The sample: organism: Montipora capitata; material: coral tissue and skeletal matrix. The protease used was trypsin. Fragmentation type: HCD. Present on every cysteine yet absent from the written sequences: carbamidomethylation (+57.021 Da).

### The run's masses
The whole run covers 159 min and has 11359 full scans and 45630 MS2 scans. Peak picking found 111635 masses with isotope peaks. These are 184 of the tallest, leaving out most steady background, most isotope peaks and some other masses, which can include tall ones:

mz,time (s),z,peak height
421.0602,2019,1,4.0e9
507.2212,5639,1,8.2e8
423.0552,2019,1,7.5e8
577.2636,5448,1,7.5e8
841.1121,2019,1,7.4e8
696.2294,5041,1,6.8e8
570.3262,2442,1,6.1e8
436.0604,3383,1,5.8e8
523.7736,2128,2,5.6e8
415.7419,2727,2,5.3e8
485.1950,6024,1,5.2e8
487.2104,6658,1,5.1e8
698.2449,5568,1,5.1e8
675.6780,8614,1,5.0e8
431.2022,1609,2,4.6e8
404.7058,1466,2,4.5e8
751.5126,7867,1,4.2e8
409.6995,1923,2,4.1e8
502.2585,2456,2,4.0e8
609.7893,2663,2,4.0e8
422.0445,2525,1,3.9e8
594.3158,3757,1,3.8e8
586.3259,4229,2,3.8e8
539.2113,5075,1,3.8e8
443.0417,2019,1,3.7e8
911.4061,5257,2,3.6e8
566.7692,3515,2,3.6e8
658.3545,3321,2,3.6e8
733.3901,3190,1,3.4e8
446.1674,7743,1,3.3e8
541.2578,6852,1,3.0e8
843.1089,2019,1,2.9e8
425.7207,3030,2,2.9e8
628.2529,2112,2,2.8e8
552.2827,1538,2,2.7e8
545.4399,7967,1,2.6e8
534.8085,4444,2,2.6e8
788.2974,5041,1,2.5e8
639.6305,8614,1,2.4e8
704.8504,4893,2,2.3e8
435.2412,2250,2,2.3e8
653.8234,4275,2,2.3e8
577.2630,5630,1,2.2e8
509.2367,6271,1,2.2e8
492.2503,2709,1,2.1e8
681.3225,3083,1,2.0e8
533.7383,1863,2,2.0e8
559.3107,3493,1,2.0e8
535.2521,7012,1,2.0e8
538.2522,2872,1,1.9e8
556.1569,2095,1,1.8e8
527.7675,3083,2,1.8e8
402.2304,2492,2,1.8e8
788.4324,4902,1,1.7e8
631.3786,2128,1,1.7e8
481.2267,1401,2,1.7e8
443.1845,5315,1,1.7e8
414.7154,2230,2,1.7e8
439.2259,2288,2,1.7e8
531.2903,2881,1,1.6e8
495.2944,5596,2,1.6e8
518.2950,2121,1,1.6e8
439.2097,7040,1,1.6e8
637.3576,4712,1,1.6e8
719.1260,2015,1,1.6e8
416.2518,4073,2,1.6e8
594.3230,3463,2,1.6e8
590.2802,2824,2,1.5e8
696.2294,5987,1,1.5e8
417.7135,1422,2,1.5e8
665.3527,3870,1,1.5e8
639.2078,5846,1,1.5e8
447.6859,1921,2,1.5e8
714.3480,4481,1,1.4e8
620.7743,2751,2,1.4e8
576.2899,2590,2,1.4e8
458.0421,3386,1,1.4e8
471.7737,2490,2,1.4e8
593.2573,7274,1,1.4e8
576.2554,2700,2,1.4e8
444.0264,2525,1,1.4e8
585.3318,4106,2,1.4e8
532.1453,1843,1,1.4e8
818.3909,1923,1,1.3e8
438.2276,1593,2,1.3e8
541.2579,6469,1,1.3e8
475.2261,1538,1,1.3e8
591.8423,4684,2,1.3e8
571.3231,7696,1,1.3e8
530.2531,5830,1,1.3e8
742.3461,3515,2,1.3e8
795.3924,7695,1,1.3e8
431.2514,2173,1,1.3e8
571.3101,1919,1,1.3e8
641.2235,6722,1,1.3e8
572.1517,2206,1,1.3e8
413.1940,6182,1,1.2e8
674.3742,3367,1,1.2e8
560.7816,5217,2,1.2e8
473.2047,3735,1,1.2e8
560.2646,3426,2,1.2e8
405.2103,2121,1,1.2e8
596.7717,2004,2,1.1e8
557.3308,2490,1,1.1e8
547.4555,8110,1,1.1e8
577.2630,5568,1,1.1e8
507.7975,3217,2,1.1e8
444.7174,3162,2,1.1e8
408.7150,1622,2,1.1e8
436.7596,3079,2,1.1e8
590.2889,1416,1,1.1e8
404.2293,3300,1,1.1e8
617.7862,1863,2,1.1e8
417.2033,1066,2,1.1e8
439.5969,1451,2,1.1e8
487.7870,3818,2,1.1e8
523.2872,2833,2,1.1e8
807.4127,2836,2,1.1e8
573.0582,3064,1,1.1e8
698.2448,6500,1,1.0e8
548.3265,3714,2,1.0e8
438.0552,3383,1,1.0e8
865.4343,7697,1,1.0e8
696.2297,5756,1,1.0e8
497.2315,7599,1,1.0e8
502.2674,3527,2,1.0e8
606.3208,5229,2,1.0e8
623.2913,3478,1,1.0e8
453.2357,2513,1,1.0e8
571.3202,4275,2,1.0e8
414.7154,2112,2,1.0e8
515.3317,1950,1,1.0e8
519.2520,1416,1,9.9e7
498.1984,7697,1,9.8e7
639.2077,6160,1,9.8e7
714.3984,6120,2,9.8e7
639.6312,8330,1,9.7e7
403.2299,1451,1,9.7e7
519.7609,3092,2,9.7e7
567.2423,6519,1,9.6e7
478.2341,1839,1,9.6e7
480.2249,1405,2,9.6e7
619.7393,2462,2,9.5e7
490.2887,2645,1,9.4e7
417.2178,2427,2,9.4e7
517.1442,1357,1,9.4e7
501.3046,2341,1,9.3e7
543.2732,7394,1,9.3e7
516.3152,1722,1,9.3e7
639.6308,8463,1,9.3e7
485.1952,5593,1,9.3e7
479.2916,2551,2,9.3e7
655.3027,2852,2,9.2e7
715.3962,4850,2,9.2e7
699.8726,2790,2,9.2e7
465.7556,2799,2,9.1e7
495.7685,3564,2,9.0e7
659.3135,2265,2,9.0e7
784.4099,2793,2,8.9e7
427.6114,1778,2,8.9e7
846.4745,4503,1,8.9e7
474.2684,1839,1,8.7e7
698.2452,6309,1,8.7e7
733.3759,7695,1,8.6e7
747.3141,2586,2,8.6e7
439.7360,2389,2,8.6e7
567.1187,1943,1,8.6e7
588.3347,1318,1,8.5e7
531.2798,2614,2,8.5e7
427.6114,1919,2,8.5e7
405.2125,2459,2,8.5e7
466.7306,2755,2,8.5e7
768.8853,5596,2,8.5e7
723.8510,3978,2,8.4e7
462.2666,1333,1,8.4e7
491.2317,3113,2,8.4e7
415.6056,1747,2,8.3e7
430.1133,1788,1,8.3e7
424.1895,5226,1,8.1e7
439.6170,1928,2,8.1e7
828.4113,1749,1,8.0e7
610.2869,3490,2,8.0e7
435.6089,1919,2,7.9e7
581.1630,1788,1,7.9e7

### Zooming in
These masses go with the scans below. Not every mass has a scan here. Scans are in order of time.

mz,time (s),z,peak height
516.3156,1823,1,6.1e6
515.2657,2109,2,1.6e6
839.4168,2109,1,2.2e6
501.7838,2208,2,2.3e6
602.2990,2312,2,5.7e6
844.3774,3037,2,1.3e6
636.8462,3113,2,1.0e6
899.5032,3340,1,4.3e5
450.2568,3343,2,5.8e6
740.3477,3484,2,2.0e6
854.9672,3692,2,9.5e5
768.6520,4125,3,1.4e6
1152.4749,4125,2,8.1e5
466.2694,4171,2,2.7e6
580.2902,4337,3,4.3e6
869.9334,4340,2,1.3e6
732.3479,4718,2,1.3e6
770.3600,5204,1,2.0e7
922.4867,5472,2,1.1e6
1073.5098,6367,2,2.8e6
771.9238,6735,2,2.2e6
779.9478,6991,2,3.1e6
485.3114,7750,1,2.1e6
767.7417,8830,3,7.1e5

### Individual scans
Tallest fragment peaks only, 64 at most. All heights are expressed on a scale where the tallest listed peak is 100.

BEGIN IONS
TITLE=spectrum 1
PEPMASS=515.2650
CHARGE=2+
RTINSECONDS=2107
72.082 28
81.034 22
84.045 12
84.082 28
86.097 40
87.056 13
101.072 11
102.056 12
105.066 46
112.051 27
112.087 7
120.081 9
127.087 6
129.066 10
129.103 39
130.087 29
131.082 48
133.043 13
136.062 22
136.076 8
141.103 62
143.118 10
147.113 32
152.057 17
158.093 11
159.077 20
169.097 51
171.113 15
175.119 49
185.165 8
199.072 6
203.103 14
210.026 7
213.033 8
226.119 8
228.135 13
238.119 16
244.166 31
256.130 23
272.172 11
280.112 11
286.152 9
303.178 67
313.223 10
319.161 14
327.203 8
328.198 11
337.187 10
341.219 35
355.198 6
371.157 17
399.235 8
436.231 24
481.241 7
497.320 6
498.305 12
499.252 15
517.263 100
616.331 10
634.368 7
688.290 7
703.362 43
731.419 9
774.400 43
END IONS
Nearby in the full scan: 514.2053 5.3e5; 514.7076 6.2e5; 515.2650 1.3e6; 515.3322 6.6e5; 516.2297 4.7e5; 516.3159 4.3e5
Top candidate: SAPASVPTGDK
How sure: firm, 99%
Labelled peaks:
- 147.113: y1+ +K
- 319.161: y3+ +GD
- 517.263: y5+ +PT
- 616.331: y6+ +V
- 703.362: y7+ +S
- 774.400: y8+ +A
- 436.231: y9++ +P
- 159.077: b2+ +SA
- 256.130: b3+ +P
- 129.103: y1-H2O+
- 130.087: y1-NH3+
- 499.252: y5-H2O+
- 238.119: b3-H2O+
- 131.082: a2+
- 228.135: a3+
- 355.198: internal PASV
- 371.157: internal PTGD
- 72.082: imm. V
- 84.082: imm. K-NH3

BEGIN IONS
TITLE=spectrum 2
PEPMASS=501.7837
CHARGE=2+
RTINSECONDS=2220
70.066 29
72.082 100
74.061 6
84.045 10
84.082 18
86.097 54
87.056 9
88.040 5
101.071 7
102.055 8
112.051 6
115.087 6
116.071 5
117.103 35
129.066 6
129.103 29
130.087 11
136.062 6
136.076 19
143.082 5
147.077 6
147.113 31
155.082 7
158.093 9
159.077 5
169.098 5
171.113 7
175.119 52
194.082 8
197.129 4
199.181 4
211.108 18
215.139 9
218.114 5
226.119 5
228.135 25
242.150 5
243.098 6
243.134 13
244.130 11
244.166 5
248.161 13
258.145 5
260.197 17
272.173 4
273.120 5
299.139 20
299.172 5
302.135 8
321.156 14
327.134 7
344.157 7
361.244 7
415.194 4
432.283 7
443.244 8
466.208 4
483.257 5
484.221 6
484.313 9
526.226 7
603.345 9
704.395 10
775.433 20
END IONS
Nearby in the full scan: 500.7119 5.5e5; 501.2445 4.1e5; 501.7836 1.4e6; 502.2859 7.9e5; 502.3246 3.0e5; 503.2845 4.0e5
Top candidate: VQATGNALTK
How sure: firm, 99%
Labelled peaks:
- 147.113: y1+ +K
- 248.161: y2+ +T
- 361.244: y3+ +L
- 432.283: y4+ +A
- 603.345: y6+ +GN
- 704.395: y7+ +T
- 775.433: y8+ +A
- 228.135: b2+ +VQ
- 299.172: b3+ +A
- 129.103: y1-H2O+
- 130.087: y1-NH3+
- 443.244: y9-H2O++
- 211.108: b2-NH3+
- 273.120: internal TGN
- 344.157: internal ATGN
- 72.082: imm. V
- 74.061: imm. T
- 84.045: imm. Q-NH3
- 84.082: imm. K-NH3
- 86.097: imm. L/I
- 87.056: imm. N
- 101.071: imm. Q

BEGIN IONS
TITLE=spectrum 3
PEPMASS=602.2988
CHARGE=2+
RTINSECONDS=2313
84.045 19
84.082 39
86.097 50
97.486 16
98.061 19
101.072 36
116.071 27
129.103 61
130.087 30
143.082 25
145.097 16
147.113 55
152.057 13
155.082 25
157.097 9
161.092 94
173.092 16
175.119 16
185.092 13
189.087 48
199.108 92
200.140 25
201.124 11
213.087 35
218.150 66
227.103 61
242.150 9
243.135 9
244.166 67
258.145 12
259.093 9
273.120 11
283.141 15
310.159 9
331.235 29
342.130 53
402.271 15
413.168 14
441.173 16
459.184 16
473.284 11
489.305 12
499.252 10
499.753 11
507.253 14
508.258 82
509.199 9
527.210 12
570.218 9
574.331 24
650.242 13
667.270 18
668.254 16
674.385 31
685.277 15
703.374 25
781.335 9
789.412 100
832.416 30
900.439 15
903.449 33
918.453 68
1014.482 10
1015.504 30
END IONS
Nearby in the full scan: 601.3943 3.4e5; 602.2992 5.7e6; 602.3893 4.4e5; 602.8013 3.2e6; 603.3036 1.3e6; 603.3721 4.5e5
Top candidate: TSPEDANSAIAK
How sure: firm, 99%
Labelled peaks:
- 147.113: y1+ +K
- 218.150: y2+ +A
- 331.235: y3+ +I
- 402.271: y4+ +A
- 489.305: y5+ +S
- 674.385: y7+ +AN
- 789.412: y8+ +D
- 918.453: y9+ +E
- 1015.504: y10+ +P
- 508.258: y10++
- 189.087: b2+ +TS
- 129.103: y1-H2O+
- 130.087: y1-NH3+
- 200.140: y2-H2O+
- 201.124: y2-NH3+
- 900.439: y9-H2O+
- 499.252: y10-H2O++
- 161.092: a2+
- 258.145: a3+
- 157.097: internal SP-CO
- 185.092: internal SP
- 199.108: internal PE-CO
- 227.103: internal PE
- 273.120: internal ANS
- 342.130: internal PED
- 413.168: internal PEDA
- 527.210: internal PEDAN
- 84.045: imm. E-H2O
- 84.082: imm. K-NH3
- 86.097: imm. L/I
- 499.753: y10-H2O++ 13C

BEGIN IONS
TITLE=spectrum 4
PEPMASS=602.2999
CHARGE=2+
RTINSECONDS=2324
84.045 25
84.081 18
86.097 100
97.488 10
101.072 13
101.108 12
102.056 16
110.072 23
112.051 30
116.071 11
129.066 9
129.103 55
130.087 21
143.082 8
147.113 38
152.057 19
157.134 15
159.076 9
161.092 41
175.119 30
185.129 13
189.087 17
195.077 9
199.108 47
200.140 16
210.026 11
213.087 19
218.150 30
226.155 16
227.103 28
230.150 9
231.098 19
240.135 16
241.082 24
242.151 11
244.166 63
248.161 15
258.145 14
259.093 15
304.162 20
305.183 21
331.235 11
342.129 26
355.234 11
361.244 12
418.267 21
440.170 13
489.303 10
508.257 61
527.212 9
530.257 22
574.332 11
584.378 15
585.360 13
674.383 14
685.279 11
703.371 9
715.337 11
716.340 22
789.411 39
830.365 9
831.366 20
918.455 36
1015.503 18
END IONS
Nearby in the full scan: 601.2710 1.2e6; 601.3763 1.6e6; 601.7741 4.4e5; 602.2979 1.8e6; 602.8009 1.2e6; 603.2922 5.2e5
The same precursor as scan 3 and at about the same time. Shared peaks include scan 3's y2+, y3+, y5+, y7+, y8+, y9+, y10+ and y10++.
Top candidate: TSPEDANSAIAK
How sure: firm, 99%
Labelled peaks:
- 147.113: y1+ +K
- 218.150: y2+ +A
- 331.235: y3+ +I
- 489.303: y5+ +SA
- 674.383: y7+ +AN
- 789.411: y8+ +D
- 918.455: y9+ +E
- 1015.503: y10+ +P
- 508.257: y10++
- 189.087: b2+ +TS
- 129.103: y1-H2O+
- 130.087: y1-NH3+
- 200.140: y2-H2O+
- 161.092: a2+
- 258.145: a3+
- 342.129: internal PED
- 527.212: internal PEDAN
- 84.045: imm. E-H2O
- 84.081: imm. K-NH3
- 86.097: imm. L/I
- 101.108: imm. K
- 102.056: imm. E

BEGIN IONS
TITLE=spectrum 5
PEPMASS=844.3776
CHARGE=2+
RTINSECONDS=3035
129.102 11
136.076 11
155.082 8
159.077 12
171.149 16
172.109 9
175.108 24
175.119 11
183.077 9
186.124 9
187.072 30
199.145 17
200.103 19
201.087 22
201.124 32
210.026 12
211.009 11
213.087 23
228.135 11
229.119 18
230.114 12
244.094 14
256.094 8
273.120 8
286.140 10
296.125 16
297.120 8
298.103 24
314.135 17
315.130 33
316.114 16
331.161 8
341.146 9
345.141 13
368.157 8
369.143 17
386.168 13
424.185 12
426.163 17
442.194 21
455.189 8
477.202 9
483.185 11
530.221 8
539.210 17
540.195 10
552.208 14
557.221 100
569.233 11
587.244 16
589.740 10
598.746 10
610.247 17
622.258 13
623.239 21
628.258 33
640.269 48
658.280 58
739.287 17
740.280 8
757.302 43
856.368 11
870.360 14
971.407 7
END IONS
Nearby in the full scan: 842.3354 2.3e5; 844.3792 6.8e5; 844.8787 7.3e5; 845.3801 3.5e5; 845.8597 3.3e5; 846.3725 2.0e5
Top candidate: QADAGGSAPDTQDAEVVG
How sure: good, 90%
Labelled peaks:
- 175.108: y2+ +VG
- 200.103: b2+ +QA
- 315.130: b3+ +D
- 386.168: b4+ +A
- 587.244: b7+ +GGS
- 658.280: b8+ +A
- 870.360: b10+ +PD
- 971.407: b11+ +T
- 183.077: b2-NH3+
- 297.120: b3-H2O+
- 298.103: b3-NH3+
- 368.157: b4-H2O+
- 369.143: b4-NH3+
- 426.163: b5-NH3+
- 483.185: b6-NH3+
- 569.233: b7-H2O+
- 640.269: b8-H2O+
- 172.109: a2+
- 244.094: internal DAG
- 273.120: internal AGGS
- 296.125: internal PDT-H2O
- 314.135: internal PDT
- 316.114: internal DAE
- 345.141: internal DTQ
- 442.194: internal PDTQ
- 557.221: internal PDTQD
- 628.258: internal PDTQDA

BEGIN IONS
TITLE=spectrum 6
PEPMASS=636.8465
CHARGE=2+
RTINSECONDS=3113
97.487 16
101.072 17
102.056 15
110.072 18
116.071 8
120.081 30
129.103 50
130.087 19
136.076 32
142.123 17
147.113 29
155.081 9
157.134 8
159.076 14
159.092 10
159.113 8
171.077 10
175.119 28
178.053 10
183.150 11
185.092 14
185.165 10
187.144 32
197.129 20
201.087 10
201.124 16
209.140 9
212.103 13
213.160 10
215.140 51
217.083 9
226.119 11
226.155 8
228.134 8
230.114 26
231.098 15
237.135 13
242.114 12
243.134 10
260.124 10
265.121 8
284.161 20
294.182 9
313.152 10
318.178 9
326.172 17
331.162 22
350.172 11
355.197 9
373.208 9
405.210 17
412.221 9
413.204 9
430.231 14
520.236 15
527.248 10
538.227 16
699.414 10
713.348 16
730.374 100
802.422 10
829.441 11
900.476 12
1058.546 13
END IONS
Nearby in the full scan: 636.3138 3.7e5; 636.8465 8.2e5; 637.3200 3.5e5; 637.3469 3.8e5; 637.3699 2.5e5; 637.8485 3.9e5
Top candidate: ITSAAVPLDSNGK
How sure: firm, 99%
Labelled peaks:
- 147.113: y1+ +K
- 318.178: y3+ +NG
- 405.210: y4+ +S
- 520.236: y5+ +D
- 730.374: y7+ +PL
- 829.441: y8+ +V
- 900.476: y9+ +A
- 1058.546: y11+ +SA
- 215.140: b2+ +IT
- 373.208: b4+ +SA
- 129.103: y1-H2O+
- 130.087: y1-NH3+
- 713.348: y7-NH3+
- 197.129: b2-H2O+
- 284.161: b3-H2O+
- 355.197: b4-H2O+
- 187.144: a2+
- 212.103: internal SAA-H2O
- 230.114: internal SAA
- 242.114: internal TSA-H2O
- 260.124: internal TSA
- 326.172: internal PLD
- 331.162: internal TSAA
- 413.204: internal PLDS
- 527.248: internal PLDSN

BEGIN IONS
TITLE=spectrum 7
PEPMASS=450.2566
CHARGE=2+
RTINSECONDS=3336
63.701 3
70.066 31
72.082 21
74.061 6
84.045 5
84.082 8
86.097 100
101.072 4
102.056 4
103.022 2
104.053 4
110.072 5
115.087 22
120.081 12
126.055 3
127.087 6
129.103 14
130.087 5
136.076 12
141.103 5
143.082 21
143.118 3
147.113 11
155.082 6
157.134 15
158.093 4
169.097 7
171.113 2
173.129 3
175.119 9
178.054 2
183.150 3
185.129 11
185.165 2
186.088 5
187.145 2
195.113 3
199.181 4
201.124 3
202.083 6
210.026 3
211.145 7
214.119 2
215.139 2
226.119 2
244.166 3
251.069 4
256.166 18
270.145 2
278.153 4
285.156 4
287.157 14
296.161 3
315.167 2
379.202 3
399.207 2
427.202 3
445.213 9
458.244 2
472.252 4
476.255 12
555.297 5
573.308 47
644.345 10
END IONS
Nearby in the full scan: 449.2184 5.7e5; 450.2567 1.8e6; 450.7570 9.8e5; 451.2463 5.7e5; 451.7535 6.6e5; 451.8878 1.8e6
Top candidate: AALAPPTMK
How sure: firm, 99%
Labelled peaks:
- 147.113: y1+ +K
- 278.153: y2+ +M
- 379.202: y3+ +T
- 476.255: y4+ +P
- 573.308: y5+ +P
- 287.157: y5++
- 644.345: y6+ +A
- 143.082: b2+ +AA
- 256.166: b3+ +L
- 129.103: y1-H2O+
- 130.087: y1-NH3+
- 458.244: y4-H2O+
- 555.297: y5-H2O+
- 115.087: a2+
- 141.103: internal AP-CO
- 157.134: internal AL-CO
- 169.097: internal AP
- 185.129: internal AL
- 195.113: internal PP
- 296.161: internal PPT
- 427.202: internal PPTM
- 70.066: imm. P
- 74.061: imm. T
- 84.082: imm. K-NH3
- 86.097: imm. L/I
- 104.053: imm. M

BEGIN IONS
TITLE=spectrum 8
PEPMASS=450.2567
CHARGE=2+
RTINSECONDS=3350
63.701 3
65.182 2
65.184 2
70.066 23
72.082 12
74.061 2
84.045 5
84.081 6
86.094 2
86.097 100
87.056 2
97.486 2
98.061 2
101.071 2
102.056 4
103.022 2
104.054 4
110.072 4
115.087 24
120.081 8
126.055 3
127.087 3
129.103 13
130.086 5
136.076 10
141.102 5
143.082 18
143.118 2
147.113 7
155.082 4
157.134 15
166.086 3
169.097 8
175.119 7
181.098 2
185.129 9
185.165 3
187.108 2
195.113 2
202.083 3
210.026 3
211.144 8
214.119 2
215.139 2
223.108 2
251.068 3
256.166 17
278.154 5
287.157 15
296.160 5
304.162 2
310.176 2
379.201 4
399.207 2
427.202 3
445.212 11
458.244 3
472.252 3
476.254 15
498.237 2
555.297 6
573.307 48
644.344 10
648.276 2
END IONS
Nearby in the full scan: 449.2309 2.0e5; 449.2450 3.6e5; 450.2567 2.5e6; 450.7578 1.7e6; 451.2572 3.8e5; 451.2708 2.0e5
The same precursor as scan 7 and at about the same time. Shared peaks include that scan's b3+, y1+, y2+, y3+, y4+, y5+, y5++ and y6+.
Top candidate: AALAPPTMK
How sure: firm, 99%
Labelled peaks:
- 147.113: y1+ +K
- 278.154: y2+ +M
- 379.201: y3+ +T
- 476.254: y4+ +P
- 573.307: y5+ +P
- 287.157: y5++
- 644.344: y6+ +A
- 143.082: b2+ +AA
- 256.166: b3+ +L
- 129.103: y1-H2O+
- 130.086: y1-NH3+
- 458.244: y4-H2O+
- 555.297: y5-H2O+
- 115.087: a2+
- 141.102: internal AP-CO
- 157.134: internal AL-CO
- 169.097: internal AP
- 185.129: internal AL
- 195.113: internal PP
- 296.160: internal PPT
- 427.202: internal PPTM
- 70.066: imm. P
- 74.061: imm. T
- 84.081: imm. K-NH3
- 86.097: imm. L/I
- 104.054: imm. M

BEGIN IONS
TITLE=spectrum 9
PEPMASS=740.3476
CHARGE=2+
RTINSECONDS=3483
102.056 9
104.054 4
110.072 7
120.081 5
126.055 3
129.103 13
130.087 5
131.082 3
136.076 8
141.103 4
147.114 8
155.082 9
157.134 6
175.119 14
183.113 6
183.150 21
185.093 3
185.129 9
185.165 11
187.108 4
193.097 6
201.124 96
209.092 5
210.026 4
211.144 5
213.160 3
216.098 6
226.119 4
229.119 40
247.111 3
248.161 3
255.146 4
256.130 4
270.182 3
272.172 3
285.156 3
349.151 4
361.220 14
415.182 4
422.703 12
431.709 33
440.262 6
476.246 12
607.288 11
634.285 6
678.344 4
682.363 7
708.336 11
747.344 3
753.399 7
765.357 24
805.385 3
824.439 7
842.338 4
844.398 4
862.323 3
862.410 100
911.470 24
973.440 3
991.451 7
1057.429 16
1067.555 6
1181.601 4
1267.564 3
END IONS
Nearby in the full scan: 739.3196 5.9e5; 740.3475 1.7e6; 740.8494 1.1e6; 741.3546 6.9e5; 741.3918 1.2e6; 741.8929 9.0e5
Top candidate: LM(+15.99)DLEPGTMDSVR
How sure: good, 95%
Also possible: LDM(+15.99)LEPGTMDSVR (speculative, 5%)
Two adjacent residues could be the other way round.
Labelled peaks for the leading candidate:
- 175.119: y1+ +R
- 361.220: y3+ +SV
- 476.246: y4+ +D
- 607.288: y5+ +M
- 708.336: y6+ +T
- 765.357: y7+ +G
- 862.410: y8+ +P
- 431.709: y8++
- 991.451: y9+ +E
- 747.344: y7-H2O+
- 844.398: y8-H2O+
- 422.703: y8-H2O++
- 973.440: y9-H2O+
- 256.130: internal PGT
- 102.056: imm. E
- 104.054: imm. M

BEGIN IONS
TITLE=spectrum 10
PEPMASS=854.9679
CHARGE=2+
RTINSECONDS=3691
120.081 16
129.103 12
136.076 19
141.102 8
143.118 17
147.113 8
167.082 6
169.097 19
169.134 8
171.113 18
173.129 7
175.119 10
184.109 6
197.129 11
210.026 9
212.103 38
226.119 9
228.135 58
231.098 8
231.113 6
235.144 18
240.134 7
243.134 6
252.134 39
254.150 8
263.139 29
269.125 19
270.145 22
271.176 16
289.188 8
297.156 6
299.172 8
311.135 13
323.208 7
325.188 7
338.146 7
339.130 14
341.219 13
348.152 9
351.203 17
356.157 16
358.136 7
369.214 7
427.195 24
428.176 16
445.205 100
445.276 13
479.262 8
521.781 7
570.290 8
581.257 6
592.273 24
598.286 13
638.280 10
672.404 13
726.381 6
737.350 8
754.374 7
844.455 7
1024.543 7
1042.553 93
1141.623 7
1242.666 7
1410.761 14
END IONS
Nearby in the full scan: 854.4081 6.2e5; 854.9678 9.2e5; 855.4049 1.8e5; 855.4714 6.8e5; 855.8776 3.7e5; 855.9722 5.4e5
Top candidate: AVGAPATVPTGDNIGVAAK
How sure: firm, 99%
Labelled peaks:
- 147.113: y1+ +K
- 289.188: y3+ +AA
- 445.276: y5+ +GV
- 672.404: y7+ +NI
- 844.455: y9+ +GD
- 1042.553: y11+ +PT
- 521.781: y11++
- 1141.623: y12+ +V
- 1242.666: y13+ +T
- 1410.761: y15+ +PA
- 171.113: b2+ +AV
- 228.135: b3+ +G
- 299.172: b4+ +A
- 129.103: y1-H2O+
- 271.176: y3-H2O+
- 1024.543: y11-H2O+
- 143.118: a2+
- 226.119: internal GAP
- 240.134: internal APA
- 252.134: internal PAT-H2O
- 270.145: internal PAT
- 297.156: internal GAPA
- 325.188: internal VGAP
- 341.219: internal IGVA
- 369.214: internal PATV
- 598.286: internal PTGDNI

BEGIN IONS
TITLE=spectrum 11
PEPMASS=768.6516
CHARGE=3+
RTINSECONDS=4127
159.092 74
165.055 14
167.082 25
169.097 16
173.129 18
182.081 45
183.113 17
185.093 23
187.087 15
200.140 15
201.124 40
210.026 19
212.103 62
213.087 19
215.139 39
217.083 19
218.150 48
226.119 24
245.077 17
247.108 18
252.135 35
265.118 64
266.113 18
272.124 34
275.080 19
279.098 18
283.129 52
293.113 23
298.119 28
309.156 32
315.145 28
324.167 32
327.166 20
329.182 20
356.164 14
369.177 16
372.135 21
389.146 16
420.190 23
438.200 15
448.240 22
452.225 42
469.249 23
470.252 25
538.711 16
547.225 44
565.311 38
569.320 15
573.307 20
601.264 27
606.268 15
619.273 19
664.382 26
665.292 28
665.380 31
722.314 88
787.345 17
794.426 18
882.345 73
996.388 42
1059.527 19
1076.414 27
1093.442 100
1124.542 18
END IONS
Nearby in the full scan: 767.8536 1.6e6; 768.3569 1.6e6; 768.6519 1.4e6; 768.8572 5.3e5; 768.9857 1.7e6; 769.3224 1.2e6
Top candidate: YEGPATWQYDPNCGGCTEAK
How sure: good, 90%
Labelled peaks:
- 218.150: y2+ +AK
- 448.240: y4+ +TE
- 665.292: y6+ +GC
- 722.314: y7+ +G
- 882.345: y8+ +C
- 996.388: y9+ +N
- 1093.442: y10+ +P
- 547.225: y10++
- 293.113: b2+ +YE
- 619.273: b6+
- 200.140: y2-H2O+
- 201.124: y2-NH3+
- 329.182: y3-H2O+
- 1076.414: y10-NH3+
- 538.711: y10-NH3++
- 601.264: b6-H2O+
- 787.345: b7-H2O+
- 265.118: a2+
- 169.097: internal PA
- 185.093: internal DP-CO
- 212.103: internal PN
- 213.087: internal DP
- 226.119: internal GPA
- 275.080: internal NC
- 279.098: internal YD
- 315.145: internal WQ
- 327.166: internal GPAT
- 372.135: internal PNC
- 159.092: imm. W

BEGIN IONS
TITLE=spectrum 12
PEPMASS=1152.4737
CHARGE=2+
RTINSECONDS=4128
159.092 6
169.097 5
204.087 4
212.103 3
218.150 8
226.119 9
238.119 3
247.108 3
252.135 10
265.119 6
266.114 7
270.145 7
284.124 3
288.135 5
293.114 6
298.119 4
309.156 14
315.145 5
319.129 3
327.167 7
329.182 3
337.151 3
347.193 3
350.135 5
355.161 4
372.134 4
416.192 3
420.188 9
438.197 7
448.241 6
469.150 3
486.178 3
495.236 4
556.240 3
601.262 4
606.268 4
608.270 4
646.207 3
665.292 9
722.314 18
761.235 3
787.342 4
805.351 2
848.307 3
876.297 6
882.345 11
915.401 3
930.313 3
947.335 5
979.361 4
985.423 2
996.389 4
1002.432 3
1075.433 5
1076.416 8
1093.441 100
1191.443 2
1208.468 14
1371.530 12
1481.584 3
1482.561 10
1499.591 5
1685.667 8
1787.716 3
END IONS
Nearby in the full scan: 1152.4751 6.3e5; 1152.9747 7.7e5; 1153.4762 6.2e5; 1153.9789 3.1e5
Same neutral mass as scan 11, in a different charge state and at about the same time. The peaks in common include scan 11's b2+, y2+, y4+, y6+, y7+, y8+, y9+ and y10+.
Top candidate: YEGPATWQYDPNCGGCTEAK
How sure: firm, 99%
Labelled peaks:
- 218.150: y2+ +AK
- 347.193: y3+ +E
- 448.241: y4+ +T
- 608.270: y5+ +C
- 665.292: y6+ +G
- 722.314: y7+ +G
- 882.345: y8+ +C
- 996.389: y9+ +N
- 1093.441: y10+ +P
- 1208.468: y11+ +D
- 1371.530: y12+ +Y
- 1499.591: y13+ +Q
- 1685.667: y14+ +W
- 293.114: b2+ +YE
- 350.135: b3+ +G
- 805.351: b7+
- 329.182: y3-H2O+
- 979.361: y9-NH3+
- 1075.433: y10-H2O+
- 1076.416: y10-NH3+
- 1191.443: y11-NH3+
- 1481.584: y13-H2O+
- 1482.561: y13-NH3+
- 601.262: b6-H2O+
- 787.342: b7-H2O+
- 915.401: b8-H2O+
- 265.119: a2+
- 169.097: internal PA
- 212.103: internal PN
- 226.119: internal GPA
- 252.135: internal PAT-H2O
- 266.114: internal EGP-H2O
- 270.145: internal PAT
- 284.124: internal EGP
- 288.135: internal TW
- 315.145: internal WQ
- 327.167: internal GPAT
- 355.161: internal EGPA
- 372.134: internal PNC
- 416.192: internal TWQ
- 486.178: internal PNCGG
- 646.207: internal PNCGGC
- 159.092: imm. W

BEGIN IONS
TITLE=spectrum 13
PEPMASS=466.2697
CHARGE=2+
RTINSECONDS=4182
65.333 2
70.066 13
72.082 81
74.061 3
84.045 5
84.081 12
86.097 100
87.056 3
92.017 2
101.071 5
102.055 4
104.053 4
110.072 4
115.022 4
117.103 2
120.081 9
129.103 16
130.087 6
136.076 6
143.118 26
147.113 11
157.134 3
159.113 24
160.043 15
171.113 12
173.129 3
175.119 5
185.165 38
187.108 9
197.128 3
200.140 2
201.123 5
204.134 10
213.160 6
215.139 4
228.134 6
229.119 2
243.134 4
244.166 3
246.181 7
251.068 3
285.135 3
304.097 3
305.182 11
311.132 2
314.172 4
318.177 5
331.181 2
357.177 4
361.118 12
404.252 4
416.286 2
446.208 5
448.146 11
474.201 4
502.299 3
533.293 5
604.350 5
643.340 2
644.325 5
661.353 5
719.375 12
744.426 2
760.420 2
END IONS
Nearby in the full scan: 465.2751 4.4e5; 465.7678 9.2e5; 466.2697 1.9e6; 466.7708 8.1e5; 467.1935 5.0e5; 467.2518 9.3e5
Top candidate: GLVQEVTGK via the M+1 peak
How sure: firm, 99%
Labelled peaks:
- 147.113: y1+ +K
- 204.134: y2+ +G
- 305.182: y3+ +T
- 404.252: y4+ +V
- 533.293: y5+ +E
- 661.353: y6+ +Q
- 331.181: y6++
- 760.420: y7+ +V
- 171.113: b2+ +GL
- 129.103: y1-H2O+
- 130.087: y1-NH3+
- 187.108: y2-NH3+
- 643.340: y6-H2O+
- 644.325: y6-NH3+
- 143.118: a2+
- 173.129: internal VT-CO
- 185.165: internal LV-CO
- 200.140: internal VQ-CO
- 201.123: internal VT
- 213.160: internal LV
- 228.134: internal VQ
- 229.119: internal EV
- 357.177: internal VQE
- 72.082: imm. V
- 74.061: imm. T
- 84.045: imm. E-H2O
- 84.081: imm. K-NH3
- 86.097: imm. L/I
- 101.071: imm. Q
- 102.055: imm. E

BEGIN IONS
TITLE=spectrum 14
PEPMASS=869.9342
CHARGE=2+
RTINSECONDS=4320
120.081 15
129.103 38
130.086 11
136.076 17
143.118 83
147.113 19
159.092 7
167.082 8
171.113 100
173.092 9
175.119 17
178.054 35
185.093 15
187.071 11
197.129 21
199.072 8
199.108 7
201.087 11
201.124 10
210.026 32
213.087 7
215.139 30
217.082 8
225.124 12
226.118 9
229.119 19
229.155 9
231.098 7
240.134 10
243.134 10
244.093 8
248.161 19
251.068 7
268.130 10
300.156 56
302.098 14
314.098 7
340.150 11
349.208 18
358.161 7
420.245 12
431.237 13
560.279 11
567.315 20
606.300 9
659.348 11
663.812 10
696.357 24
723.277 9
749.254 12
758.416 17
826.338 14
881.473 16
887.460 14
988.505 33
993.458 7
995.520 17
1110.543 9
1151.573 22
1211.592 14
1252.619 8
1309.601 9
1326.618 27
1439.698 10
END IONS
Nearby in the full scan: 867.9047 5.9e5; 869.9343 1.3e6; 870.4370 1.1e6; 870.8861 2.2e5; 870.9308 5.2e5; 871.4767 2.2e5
Top candidate: AVEIDTDNGKEFATTK
How sure: firm, 99%
Labelled peaks:
- 147.113: y1+ +K
- 248.161: y2+ +T
- 349.208: y3+ +T
- 420.245: y4+ +A
- 567.315: y5+ +F
- 696.357: y6+ +E
- 881.473: y8+ +GK
- 995.520: y9+ +N
- 1110.543: y10+ +D
- 1211.592: y11+ +T
- 606.300: y11++
- 1326.618: y12+ +D
- 663.812: y12++
- 1439.698: y13+ +I
- 171.113: b2+ +AV
- 300.156: b3+ +E
- 129.103: y1-H2O+
- 130.086: y1-NH3+
- 1309.601: y12-NH3+
- 143.118: a2+
- 173.092: internal AT
- 199.072: internal DT-H2O
- 201.124: internal VE-CO
- 215.139: internal EI-CO
- 217.082: internal DT
- 225.124: internal EI-H2O
- 229.119: internal VE
- 243.134: internal EI
- 340.150: internal EID-H2O
- 358.161: internal EID
- 120.081: imm. F

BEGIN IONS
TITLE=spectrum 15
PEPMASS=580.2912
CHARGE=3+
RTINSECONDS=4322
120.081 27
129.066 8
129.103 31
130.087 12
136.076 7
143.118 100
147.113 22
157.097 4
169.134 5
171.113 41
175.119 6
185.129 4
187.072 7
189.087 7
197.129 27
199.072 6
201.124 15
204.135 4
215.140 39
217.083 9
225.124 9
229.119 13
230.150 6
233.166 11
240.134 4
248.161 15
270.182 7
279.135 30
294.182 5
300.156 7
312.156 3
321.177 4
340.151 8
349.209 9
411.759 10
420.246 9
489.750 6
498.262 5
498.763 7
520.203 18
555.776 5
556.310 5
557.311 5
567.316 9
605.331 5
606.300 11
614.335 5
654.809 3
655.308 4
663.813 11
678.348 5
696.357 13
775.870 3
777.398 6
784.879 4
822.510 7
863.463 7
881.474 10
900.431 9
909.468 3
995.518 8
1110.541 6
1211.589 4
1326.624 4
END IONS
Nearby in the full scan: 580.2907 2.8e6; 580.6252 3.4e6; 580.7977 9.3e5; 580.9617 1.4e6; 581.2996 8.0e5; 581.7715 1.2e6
The same neutral mass as scan 14, at another charge and at about the same time. Recurring here: scan 14's y6+, y8+, y9+, y10+, y11+, y11++, y12+ and y12++.
Top candidate: AVEIDTDNGKEFATTK
How sure: firm, 99%
Labelled peaks:
- 147.113: y1+ +K
- 248.161: y2+ +T
- 349.209: y3+ +T
- 420.246: y4+ +A
- 567.316: y5+ +F
- 696.357: y6+ +E
- 881.474: y8+ +GK
- 995.518: y9+ +N
- 498.262: y9++
- 1110.541: y10+ +D
- 555.776: y10++
- 1211.589: y11+ +T
- 606.300: y11++
- 1326.624: y12+ +D
- 663.813: y12++
- 784.879: y14++ +EI
- 171.113: b2+ +AV
- 300.156: b3+ +E
- 129.103: y1-H2O+
- 130.087: y1-NH3+
- 230.150: y2-H2O+
- 678.348: y6-H2O+
- 863.463: y8-H2O+
- 489.750: y9-NH3++
- 654.809: y12-H2O++
- 775.870: y14-H2O++
- 143.118: a2+
- 189.087: internal DT-CO
- 199.072: internal DT-H2O
- 201.124: internal VE-CO
- 217.083: internal DT
- 229.119: internal VE
- 120.081: imm. F
- 498.763: y9++ 13C
- 655.308: y12-H2O++ 13C

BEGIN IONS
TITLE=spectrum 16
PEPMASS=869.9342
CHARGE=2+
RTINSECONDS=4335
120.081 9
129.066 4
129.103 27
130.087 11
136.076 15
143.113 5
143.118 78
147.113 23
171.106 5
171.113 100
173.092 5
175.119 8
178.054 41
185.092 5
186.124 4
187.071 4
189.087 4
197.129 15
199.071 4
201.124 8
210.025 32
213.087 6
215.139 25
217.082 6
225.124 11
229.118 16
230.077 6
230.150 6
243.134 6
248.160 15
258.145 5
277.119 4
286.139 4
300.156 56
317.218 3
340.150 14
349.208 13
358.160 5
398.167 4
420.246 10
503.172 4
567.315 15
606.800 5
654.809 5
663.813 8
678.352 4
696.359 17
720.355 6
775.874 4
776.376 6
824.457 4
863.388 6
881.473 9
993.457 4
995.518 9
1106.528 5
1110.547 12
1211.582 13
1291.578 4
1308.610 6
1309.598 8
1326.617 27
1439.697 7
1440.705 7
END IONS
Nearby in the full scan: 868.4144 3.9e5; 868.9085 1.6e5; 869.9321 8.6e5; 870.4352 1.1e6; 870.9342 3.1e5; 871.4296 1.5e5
The same precursor as scan 14 and at about the same time. Shared peaks include that scan's y6+, y8+, y9+, y10+, y11+, y12+, y12++ and y13+.
Top candidate: AVEIDTDNGKEFATTK
How sure: firm, 99%
Labelled peaks:
- 147.113: y1+ +K
- 248.160: y2+ +T
- 349.208: y3+ +T
- 420.246: y4+ +A
- 567.315: y5+ +F
- 696.359: y6+ +E
- 824.457: y7+ +K
- 881.473: y8+ +G
- 995.518: y9+ +N
- 1110.547: y10+ +D
- 1211.582: y11+ +T
- 1326.617: y12+ +D
- 663.813: y12++
- 1439.697: y13+ +I
- 720.355: y13++
- 171.113: b2+ +AV
- 300.156: b3+ +E
- 129.103: y1-H2O+
- 130.087: y1-NH3+
- 230.150: y2-H2O+
- 678.352: y6-H2O+
- 1308.610: y12-H2O+
- 1309.598: y12-NH3+
- 654.809: y12-H2O++
- 775.874: y14-H2O++
- 143.118: a2+
- 173.092: internal AT
- 186.124: internal GK
- 189.087: internal DT-CO
- 199.071: internal DT-H2O
- 201.124: internal VE-CO
- 215.139: internal EI-CO
- 217.082: internal DT
- 225.124: internal EI-H2O
- 229.118: internal VE
- 230.077: internal DN
- 243.134: internal EI
- 258.145: internal KE
- 277.119: internal EF
- 340.150: internal EID-H2O
- 358.160: internal EID
- 120.081: imm. F
- 776.376: y14-H2O++ 13C
- 1440.705: y13+ 13C

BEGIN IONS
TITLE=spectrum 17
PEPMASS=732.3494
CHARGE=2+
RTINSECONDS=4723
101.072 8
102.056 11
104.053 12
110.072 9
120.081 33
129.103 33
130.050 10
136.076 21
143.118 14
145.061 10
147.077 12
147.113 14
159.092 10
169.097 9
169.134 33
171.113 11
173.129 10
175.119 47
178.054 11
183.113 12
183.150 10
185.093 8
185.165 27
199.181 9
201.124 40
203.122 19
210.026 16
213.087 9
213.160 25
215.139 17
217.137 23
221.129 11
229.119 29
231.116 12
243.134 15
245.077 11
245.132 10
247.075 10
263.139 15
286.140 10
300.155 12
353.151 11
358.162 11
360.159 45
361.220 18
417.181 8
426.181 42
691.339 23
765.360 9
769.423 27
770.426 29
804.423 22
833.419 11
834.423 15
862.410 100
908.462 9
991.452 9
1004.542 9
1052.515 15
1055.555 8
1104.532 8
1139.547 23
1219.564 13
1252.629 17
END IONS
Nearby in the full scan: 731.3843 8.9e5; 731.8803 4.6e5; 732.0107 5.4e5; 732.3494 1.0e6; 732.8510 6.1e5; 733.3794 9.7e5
Against scan 9, the neutral mass is about 16.00 Da lighter. Shared peaks include that scan's y1+, y3+, y7+, y8+ and y9+.
Top candidate: LMDLEPGTMDSVR
How sure: firm, 99%
Labelled peaks:
- 175.119: y1+ +R
- 361.220: y3+ +SV
- 765.360: y7+
- 862.410: y8+ +P
- 991.452: y9+ +E
- 1104.532: y10+ +L
- 1219.564: y11+ +D
- 245.132: b2+ +LM
- 360.159: b3+ +D
- 217.137: a2+
- 358.162: internal DLE
- 102.056: imm. E
- 104.053: imm. M

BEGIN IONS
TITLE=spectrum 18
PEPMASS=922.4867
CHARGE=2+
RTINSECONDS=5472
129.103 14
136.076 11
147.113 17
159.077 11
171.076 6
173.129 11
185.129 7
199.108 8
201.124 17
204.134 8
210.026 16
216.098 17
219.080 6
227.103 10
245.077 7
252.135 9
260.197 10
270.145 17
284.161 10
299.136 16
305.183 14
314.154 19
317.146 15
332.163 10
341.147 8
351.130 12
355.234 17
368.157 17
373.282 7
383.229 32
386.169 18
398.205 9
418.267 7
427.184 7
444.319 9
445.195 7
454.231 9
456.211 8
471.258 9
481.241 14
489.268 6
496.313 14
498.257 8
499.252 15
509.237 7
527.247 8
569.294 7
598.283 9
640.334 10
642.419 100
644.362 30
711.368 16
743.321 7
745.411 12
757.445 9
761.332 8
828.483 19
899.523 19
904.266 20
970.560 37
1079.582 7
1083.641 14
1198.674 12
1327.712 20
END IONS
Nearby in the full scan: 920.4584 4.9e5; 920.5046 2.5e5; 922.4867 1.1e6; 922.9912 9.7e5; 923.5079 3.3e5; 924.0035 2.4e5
Top candidate: TGGTSIEDIAAADPTAIIK
How sure: firm, 99%
Labelled peaks:
- 147.113: y1+ +K
- 260.197: y2+ +I
- 373.282: y3+ +I
- 444.319: y4+ +A
- 642.419: y6+ +PT
- 757.445: y7+ +D
- 828.483: y8+ +A
- 899.523: y9+ +A
- 970.560: y10+ +A
- 1083.641: y11+ +I
- 1198.674: y12+ +D
- 1327.712: y13+ +E
- 159.077: b2+ +TG
- 216.098: b3+ +G
- 317.146: b4+ +T
- 761.332: b8+
- 129.103: y1-H2O+
- 299.136: b4-H2O+
- 386.169: b5-H2O+
- 499.252: b6-H2O+
- 743.321: b8-H2O+
- 185.129: internal IA
- 199.108: internal PT
- 245.077: internal ED
- 252.135: internal PTA-H2O
- 270.145: internal PTA
- 383.229: internal PTAI
- 445.195: internal SIED
- 496.313: internal PTAII
Likely interfering peptide: ISMLATM(+15.99)GYITPEITGK, 2+, precursor 921.48. Ions: b2+ 201.124, y2+ 204.134, y3+ 305.183, b3+ 332.163, y4+ 418.267, y6+ 644.362, y7+ 745.411

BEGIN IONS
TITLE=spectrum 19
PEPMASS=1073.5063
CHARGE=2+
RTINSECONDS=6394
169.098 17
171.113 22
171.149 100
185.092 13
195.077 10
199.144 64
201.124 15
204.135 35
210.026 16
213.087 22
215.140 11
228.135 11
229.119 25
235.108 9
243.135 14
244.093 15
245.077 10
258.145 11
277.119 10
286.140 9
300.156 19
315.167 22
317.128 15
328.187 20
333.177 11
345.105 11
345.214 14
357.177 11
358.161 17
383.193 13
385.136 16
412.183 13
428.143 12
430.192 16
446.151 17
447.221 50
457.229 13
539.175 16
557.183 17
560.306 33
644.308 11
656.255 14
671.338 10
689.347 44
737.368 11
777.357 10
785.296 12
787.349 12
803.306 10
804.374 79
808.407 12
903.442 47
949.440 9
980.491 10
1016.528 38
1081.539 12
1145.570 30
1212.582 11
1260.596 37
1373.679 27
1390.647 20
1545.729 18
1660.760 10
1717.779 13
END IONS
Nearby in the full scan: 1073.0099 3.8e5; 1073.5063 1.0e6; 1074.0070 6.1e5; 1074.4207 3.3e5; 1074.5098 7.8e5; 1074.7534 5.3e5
Top candidate: VVETGDGDLDELVDELNEGK
How sure: firm, 99%
Labelled peaks:
- 204.135: y2+ +GK
- 333.177: y3+ +E
- 447.221: y4+ +N
- 560.306: y5+ +L
- 689.347: y6+ +E
- 804.374: y7+ +D
- 903.442: y8+ +V
- 1016.528: y9+ +L
- 1145.570: y10+ +E
- 1260.596: y11+ +D
- 1373.679: y12+ +L
- 1545.729: y14+ +GD
- 1660.760: y15+ +D
- 1717.779: y16+ +G
- 199.144: b2+ +VV
- 328.187: b3+ +E
- 315.167: y3-H2O+
- 430.192: y4-NH3+
- 671.338: y6-H2O+
- 787.349: y7-NH3+
- 171.149: a2+
- 201.124: internal VE-CO
- 215.140: internal EL-CO
- 228.135: internal LN
- 229.119: internal VE
- 243.135: internal EL
- 244.093: internal NE
- 245.077: internal DE
- 286.140: internal GDL
- 345.105: internal GDGD
- 357.177: internal ELN
- 358.161: internal LDE
- 457.229: internal DELV

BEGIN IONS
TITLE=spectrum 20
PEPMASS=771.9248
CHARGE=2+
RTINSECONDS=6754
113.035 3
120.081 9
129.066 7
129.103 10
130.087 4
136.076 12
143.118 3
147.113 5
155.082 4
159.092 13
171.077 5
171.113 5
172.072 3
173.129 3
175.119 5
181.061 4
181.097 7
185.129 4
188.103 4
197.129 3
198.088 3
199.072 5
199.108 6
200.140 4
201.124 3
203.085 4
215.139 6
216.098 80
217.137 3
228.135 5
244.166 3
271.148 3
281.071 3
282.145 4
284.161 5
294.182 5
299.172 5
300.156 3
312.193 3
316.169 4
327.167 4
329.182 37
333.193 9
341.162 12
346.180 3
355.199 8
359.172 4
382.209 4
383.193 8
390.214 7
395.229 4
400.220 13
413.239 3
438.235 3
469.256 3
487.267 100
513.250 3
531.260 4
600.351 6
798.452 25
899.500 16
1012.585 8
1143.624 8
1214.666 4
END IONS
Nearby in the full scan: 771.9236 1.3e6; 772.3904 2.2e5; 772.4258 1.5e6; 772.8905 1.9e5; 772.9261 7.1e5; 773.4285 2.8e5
Top candidate: TNLAMITPTIPGWK
How sure: firm, 99%
Labelled peaks:
- 147.113: y1+ +K
- 333.193: y2+ +W
- 390.214: y3+ +G
- 487.267: y4+ +P
- 600.351: y5+ +I
- 798.452: y7+ +PT
- 899.500: y8+ +T
- 1012.585: y9+ +I
- 1143.624: y10+ +M
- 1214.666: y11+ +A
- 216.098: b2+ +TN
- 329.182: b3+ +L
- 400.220: b4+ +A
- 531.260: b5+ +M
- 129.103: y1-H2O+
- 130.087: y1-NH3+
- 316.169: y2-NH3+
- 469.256: y4-H2O+
- 198.088: b2-H2O+
- 199.072: b2-NH3+
- 382.209: b4-H2O+
- 383.193: b4-NH3+
- 513.250: b5-H2O+
- 188.103: a2+
- 155.082: internal PG
- 171.113: internal TP-CO
- 181.097: internal TP-H2O
- 185.129: internal LA
- 197.129: internal IT-H2O
- 199.108: internal TP
- 200.140: internal NL-CO
- 203.085: internal AM
- 215.139: internal IT
- 228.135: internal NL
- 282.145: internal TPT-H2O
- 294.182: internal ITP-H2O
- 299.172: internal NLA
- 300.156: internal TPT
- 312.193: internal ITP
- 341.162: internal PGW
- 346.180: internal MIT
- 413.239: internal ITPT
- 159.092: imm. W

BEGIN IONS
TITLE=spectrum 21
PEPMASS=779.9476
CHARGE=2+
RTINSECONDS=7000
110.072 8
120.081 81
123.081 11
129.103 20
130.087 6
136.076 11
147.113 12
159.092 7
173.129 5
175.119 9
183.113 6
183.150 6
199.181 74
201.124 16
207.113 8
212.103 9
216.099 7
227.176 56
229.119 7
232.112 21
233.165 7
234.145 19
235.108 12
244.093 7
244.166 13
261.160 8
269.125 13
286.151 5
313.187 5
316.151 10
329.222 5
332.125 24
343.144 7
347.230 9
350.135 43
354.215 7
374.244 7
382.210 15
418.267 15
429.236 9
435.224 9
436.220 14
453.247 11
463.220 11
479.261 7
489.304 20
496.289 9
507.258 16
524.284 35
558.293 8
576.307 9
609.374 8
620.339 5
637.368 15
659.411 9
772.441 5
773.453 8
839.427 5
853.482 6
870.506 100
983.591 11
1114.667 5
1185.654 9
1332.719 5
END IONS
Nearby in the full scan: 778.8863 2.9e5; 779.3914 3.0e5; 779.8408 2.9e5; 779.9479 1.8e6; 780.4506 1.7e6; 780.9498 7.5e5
Top candidate: LLFSDIPNGLAAISK
How sure: firm, 99%
Labelled peaks:
- 147.113: y1+ +K
- 234.145: y2+ +S
- 347.230: y3+ +I
- 418.267: y4+ +A
- 489.304: y5+ +A
- 659.411: y7+ +GL
- 773.453: y8+ +N
- 870.506: y9+ +P
- 983.591: y10+ +I
- 1185.654: y12+ +SD
- 1332.719: y13+ +F
- 227.176: b2+ +LL
- 374.244: b3+ +F
- 576.307: b5+ +SD
- 129.103: y1-H2O+
- 130.087: y1-NH3+
- 329.222: y3-H2O+
- 853.482: y9-NH3+
- 558.293: b5-H2O+
- 199.181: a2+
- 173.129: internal IS-CO
- 183.113: internal IS-H2O
- 201.124: internal IS
- 207.113: internal FS-CO
- 212.103: internal PN
- 229.119: internal DI
- 233.165: internal LF-CO
- 235.108: internal FS
- 261.160: internal LF
- 269.125: internal PNG
- 313.187: internal GLAA
- 316.151: internal SDI
- 332.125: internal FSD-H2O
- 350.135: internal FSD
- 382.210: internal IPNG
- 453.247: internal PNGLA
- 463.220: internal LFSD
- 524.284: internal PNGLAA
- 120.081: imm. F

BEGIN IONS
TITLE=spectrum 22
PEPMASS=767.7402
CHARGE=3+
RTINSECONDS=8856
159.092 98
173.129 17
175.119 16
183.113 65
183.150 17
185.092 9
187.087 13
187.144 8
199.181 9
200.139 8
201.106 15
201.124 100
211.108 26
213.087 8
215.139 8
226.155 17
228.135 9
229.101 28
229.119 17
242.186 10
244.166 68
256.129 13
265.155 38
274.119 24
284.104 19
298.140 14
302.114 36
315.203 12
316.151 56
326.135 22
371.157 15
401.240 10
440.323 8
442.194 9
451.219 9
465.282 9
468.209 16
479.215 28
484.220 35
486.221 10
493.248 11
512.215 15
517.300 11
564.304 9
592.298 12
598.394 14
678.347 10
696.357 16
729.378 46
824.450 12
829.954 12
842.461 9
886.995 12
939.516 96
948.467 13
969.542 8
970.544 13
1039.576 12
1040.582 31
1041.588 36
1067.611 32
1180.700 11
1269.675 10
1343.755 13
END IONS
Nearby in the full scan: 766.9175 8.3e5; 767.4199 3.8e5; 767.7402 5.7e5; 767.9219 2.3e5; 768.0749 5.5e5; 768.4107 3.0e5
Top candidate: EVDWLSDIYLKPLPDTTAPK
How sure: firm, 99%
Labelled peaks:
- 244.166: y2+ +PK
- 315.203: y3+ +A
- 517.300: y5+ +TT
- 729.378: y7+ +PD
- 842.461: y8+ +L
- 939.516: y9+ +P
- 1067.611: y10+ +K
- 1180.700: y11+ +L
- 1343.755: y12+ +Y
- 829.954: y15++ +SDI
- 229.119: b2+ +EV
- 226.155: y2-H2O+
- 824.450: y8-H2O+
- 211.108: b2-H2O+
- 326.135: b3-H2O+
- 512.215: b4-H2O+
- 201.124: a2+
- 316.151: a3+
- 185.092: internal PD-CO
- 213.087: internal PD
- 242.186: internal LK
- 274.119: internal DW-CO
- 302.114: internal DW
- 479.215: internal SDIY
- 486.221: internal PDTTA
- 159.092: imm. W

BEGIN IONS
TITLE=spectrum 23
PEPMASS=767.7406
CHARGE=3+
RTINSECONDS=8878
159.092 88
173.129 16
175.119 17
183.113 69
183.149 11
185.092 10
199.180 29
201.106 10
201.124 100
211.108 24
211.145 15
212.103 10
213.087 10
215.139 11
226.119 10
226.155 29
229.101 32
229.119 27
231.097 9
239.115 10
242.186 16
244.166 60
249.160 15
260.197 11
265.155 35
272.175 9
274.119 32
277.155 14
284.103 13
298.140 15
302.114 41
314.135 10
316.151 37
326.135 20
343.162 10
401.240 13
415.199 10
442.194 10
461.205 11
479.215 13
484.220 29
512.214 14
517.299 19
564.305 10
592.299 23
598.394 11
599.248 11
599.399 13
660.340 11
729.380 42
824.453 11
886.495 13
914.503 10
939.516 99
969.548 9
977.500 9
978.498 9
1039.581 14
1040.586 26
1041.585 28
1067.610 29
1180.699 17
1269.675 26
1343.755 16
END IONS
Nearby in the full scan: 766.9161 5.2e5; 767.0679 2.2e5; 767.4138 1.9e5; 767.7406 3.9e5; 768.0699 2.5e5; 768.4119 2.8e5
The same precursor as scan 22 and at about the same time. Recurring here: that scan's b2+, y2+, y5+, y7+, y9+, y10+, y11+ and y12+.
Top candidate: EVDWLSDIYLKPLPDTTAPK
How sure: good, 90%
Labelled peaks:
- 244.166: y2+ +PK
- 517.299: y5+ +TTA
- 729.380: y7+ +PD
- 939.516: y9+ +PL
- 1067.610: y10+ +K
- 1180.699: y11+ +L
- 1343.755: y12+ +Y
- 886.495: y16++
- 229.119: b2+ +EV
- 226.155: y2-H2O+
- 824.453: y8-H2O+
- 211.108: b2-H2O+
- 326.135: b3-H2O+
- 512.214: b4-H2O+
- 201.124: a2+
- 316.151: a3+
- 183.149: internal PL-CO
- 185.092: internal PD-CO
- 211.145: internal PL
- 213.087: internal PD
- 242.186: internal LK
- 249.160: internal IY-CO
- 274.119: internal DW-CO
- 277.155: internal IY
- 302.114: internal DW
- 314.135: internal PDT
- 415.199: internal DWL
- 479.215: internal SDIY
- 159.092: imm. W

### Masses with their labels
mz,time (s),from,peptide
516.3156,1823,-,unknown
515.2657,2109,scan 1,SAPASVPTGDK
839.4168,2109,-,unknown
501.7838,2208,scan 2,VQATGNALTK
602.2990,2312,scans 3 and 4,TSPEDANSAIAK
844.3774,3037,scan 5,QADAGGSAPDTQDAEVVG
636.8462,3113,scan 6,ITSAAVPLDSNGK
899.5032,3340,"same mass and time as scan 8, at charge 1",AALAPPTMK
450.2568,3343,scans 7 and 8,AALAPPTMK
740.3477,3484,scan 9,LM(+15.99)DLEPGTMDSVR
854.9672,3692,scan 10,AVGAPATVPTGDNIGVAAK
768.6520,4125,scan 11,YEGPATWQYDPNCGGCTEAK
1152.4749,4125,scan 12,YEGPATWQYDPNCGGCTEAK
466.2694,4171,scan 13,GLVQEVTGK via the M+1 peak
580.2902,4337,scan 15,AVEIDTDNGKEFATTK
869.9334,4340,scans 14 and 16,AVEIDTDNGKEFATTK
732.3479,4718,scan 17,LMDLEPGTMDSVR
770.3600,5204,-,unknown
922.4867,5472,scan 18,TGGTSIEDIAAADPTAIIK
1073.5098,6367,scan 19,VVETGDGDLDELVDELNEGK
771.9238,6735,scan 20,TNLAMITPTIPGWK
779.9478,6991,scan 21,LLFSDIPNGLAAISK
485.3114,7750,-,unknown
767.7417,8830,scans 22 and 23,EVDWLSDIYLKPLPDTTAPK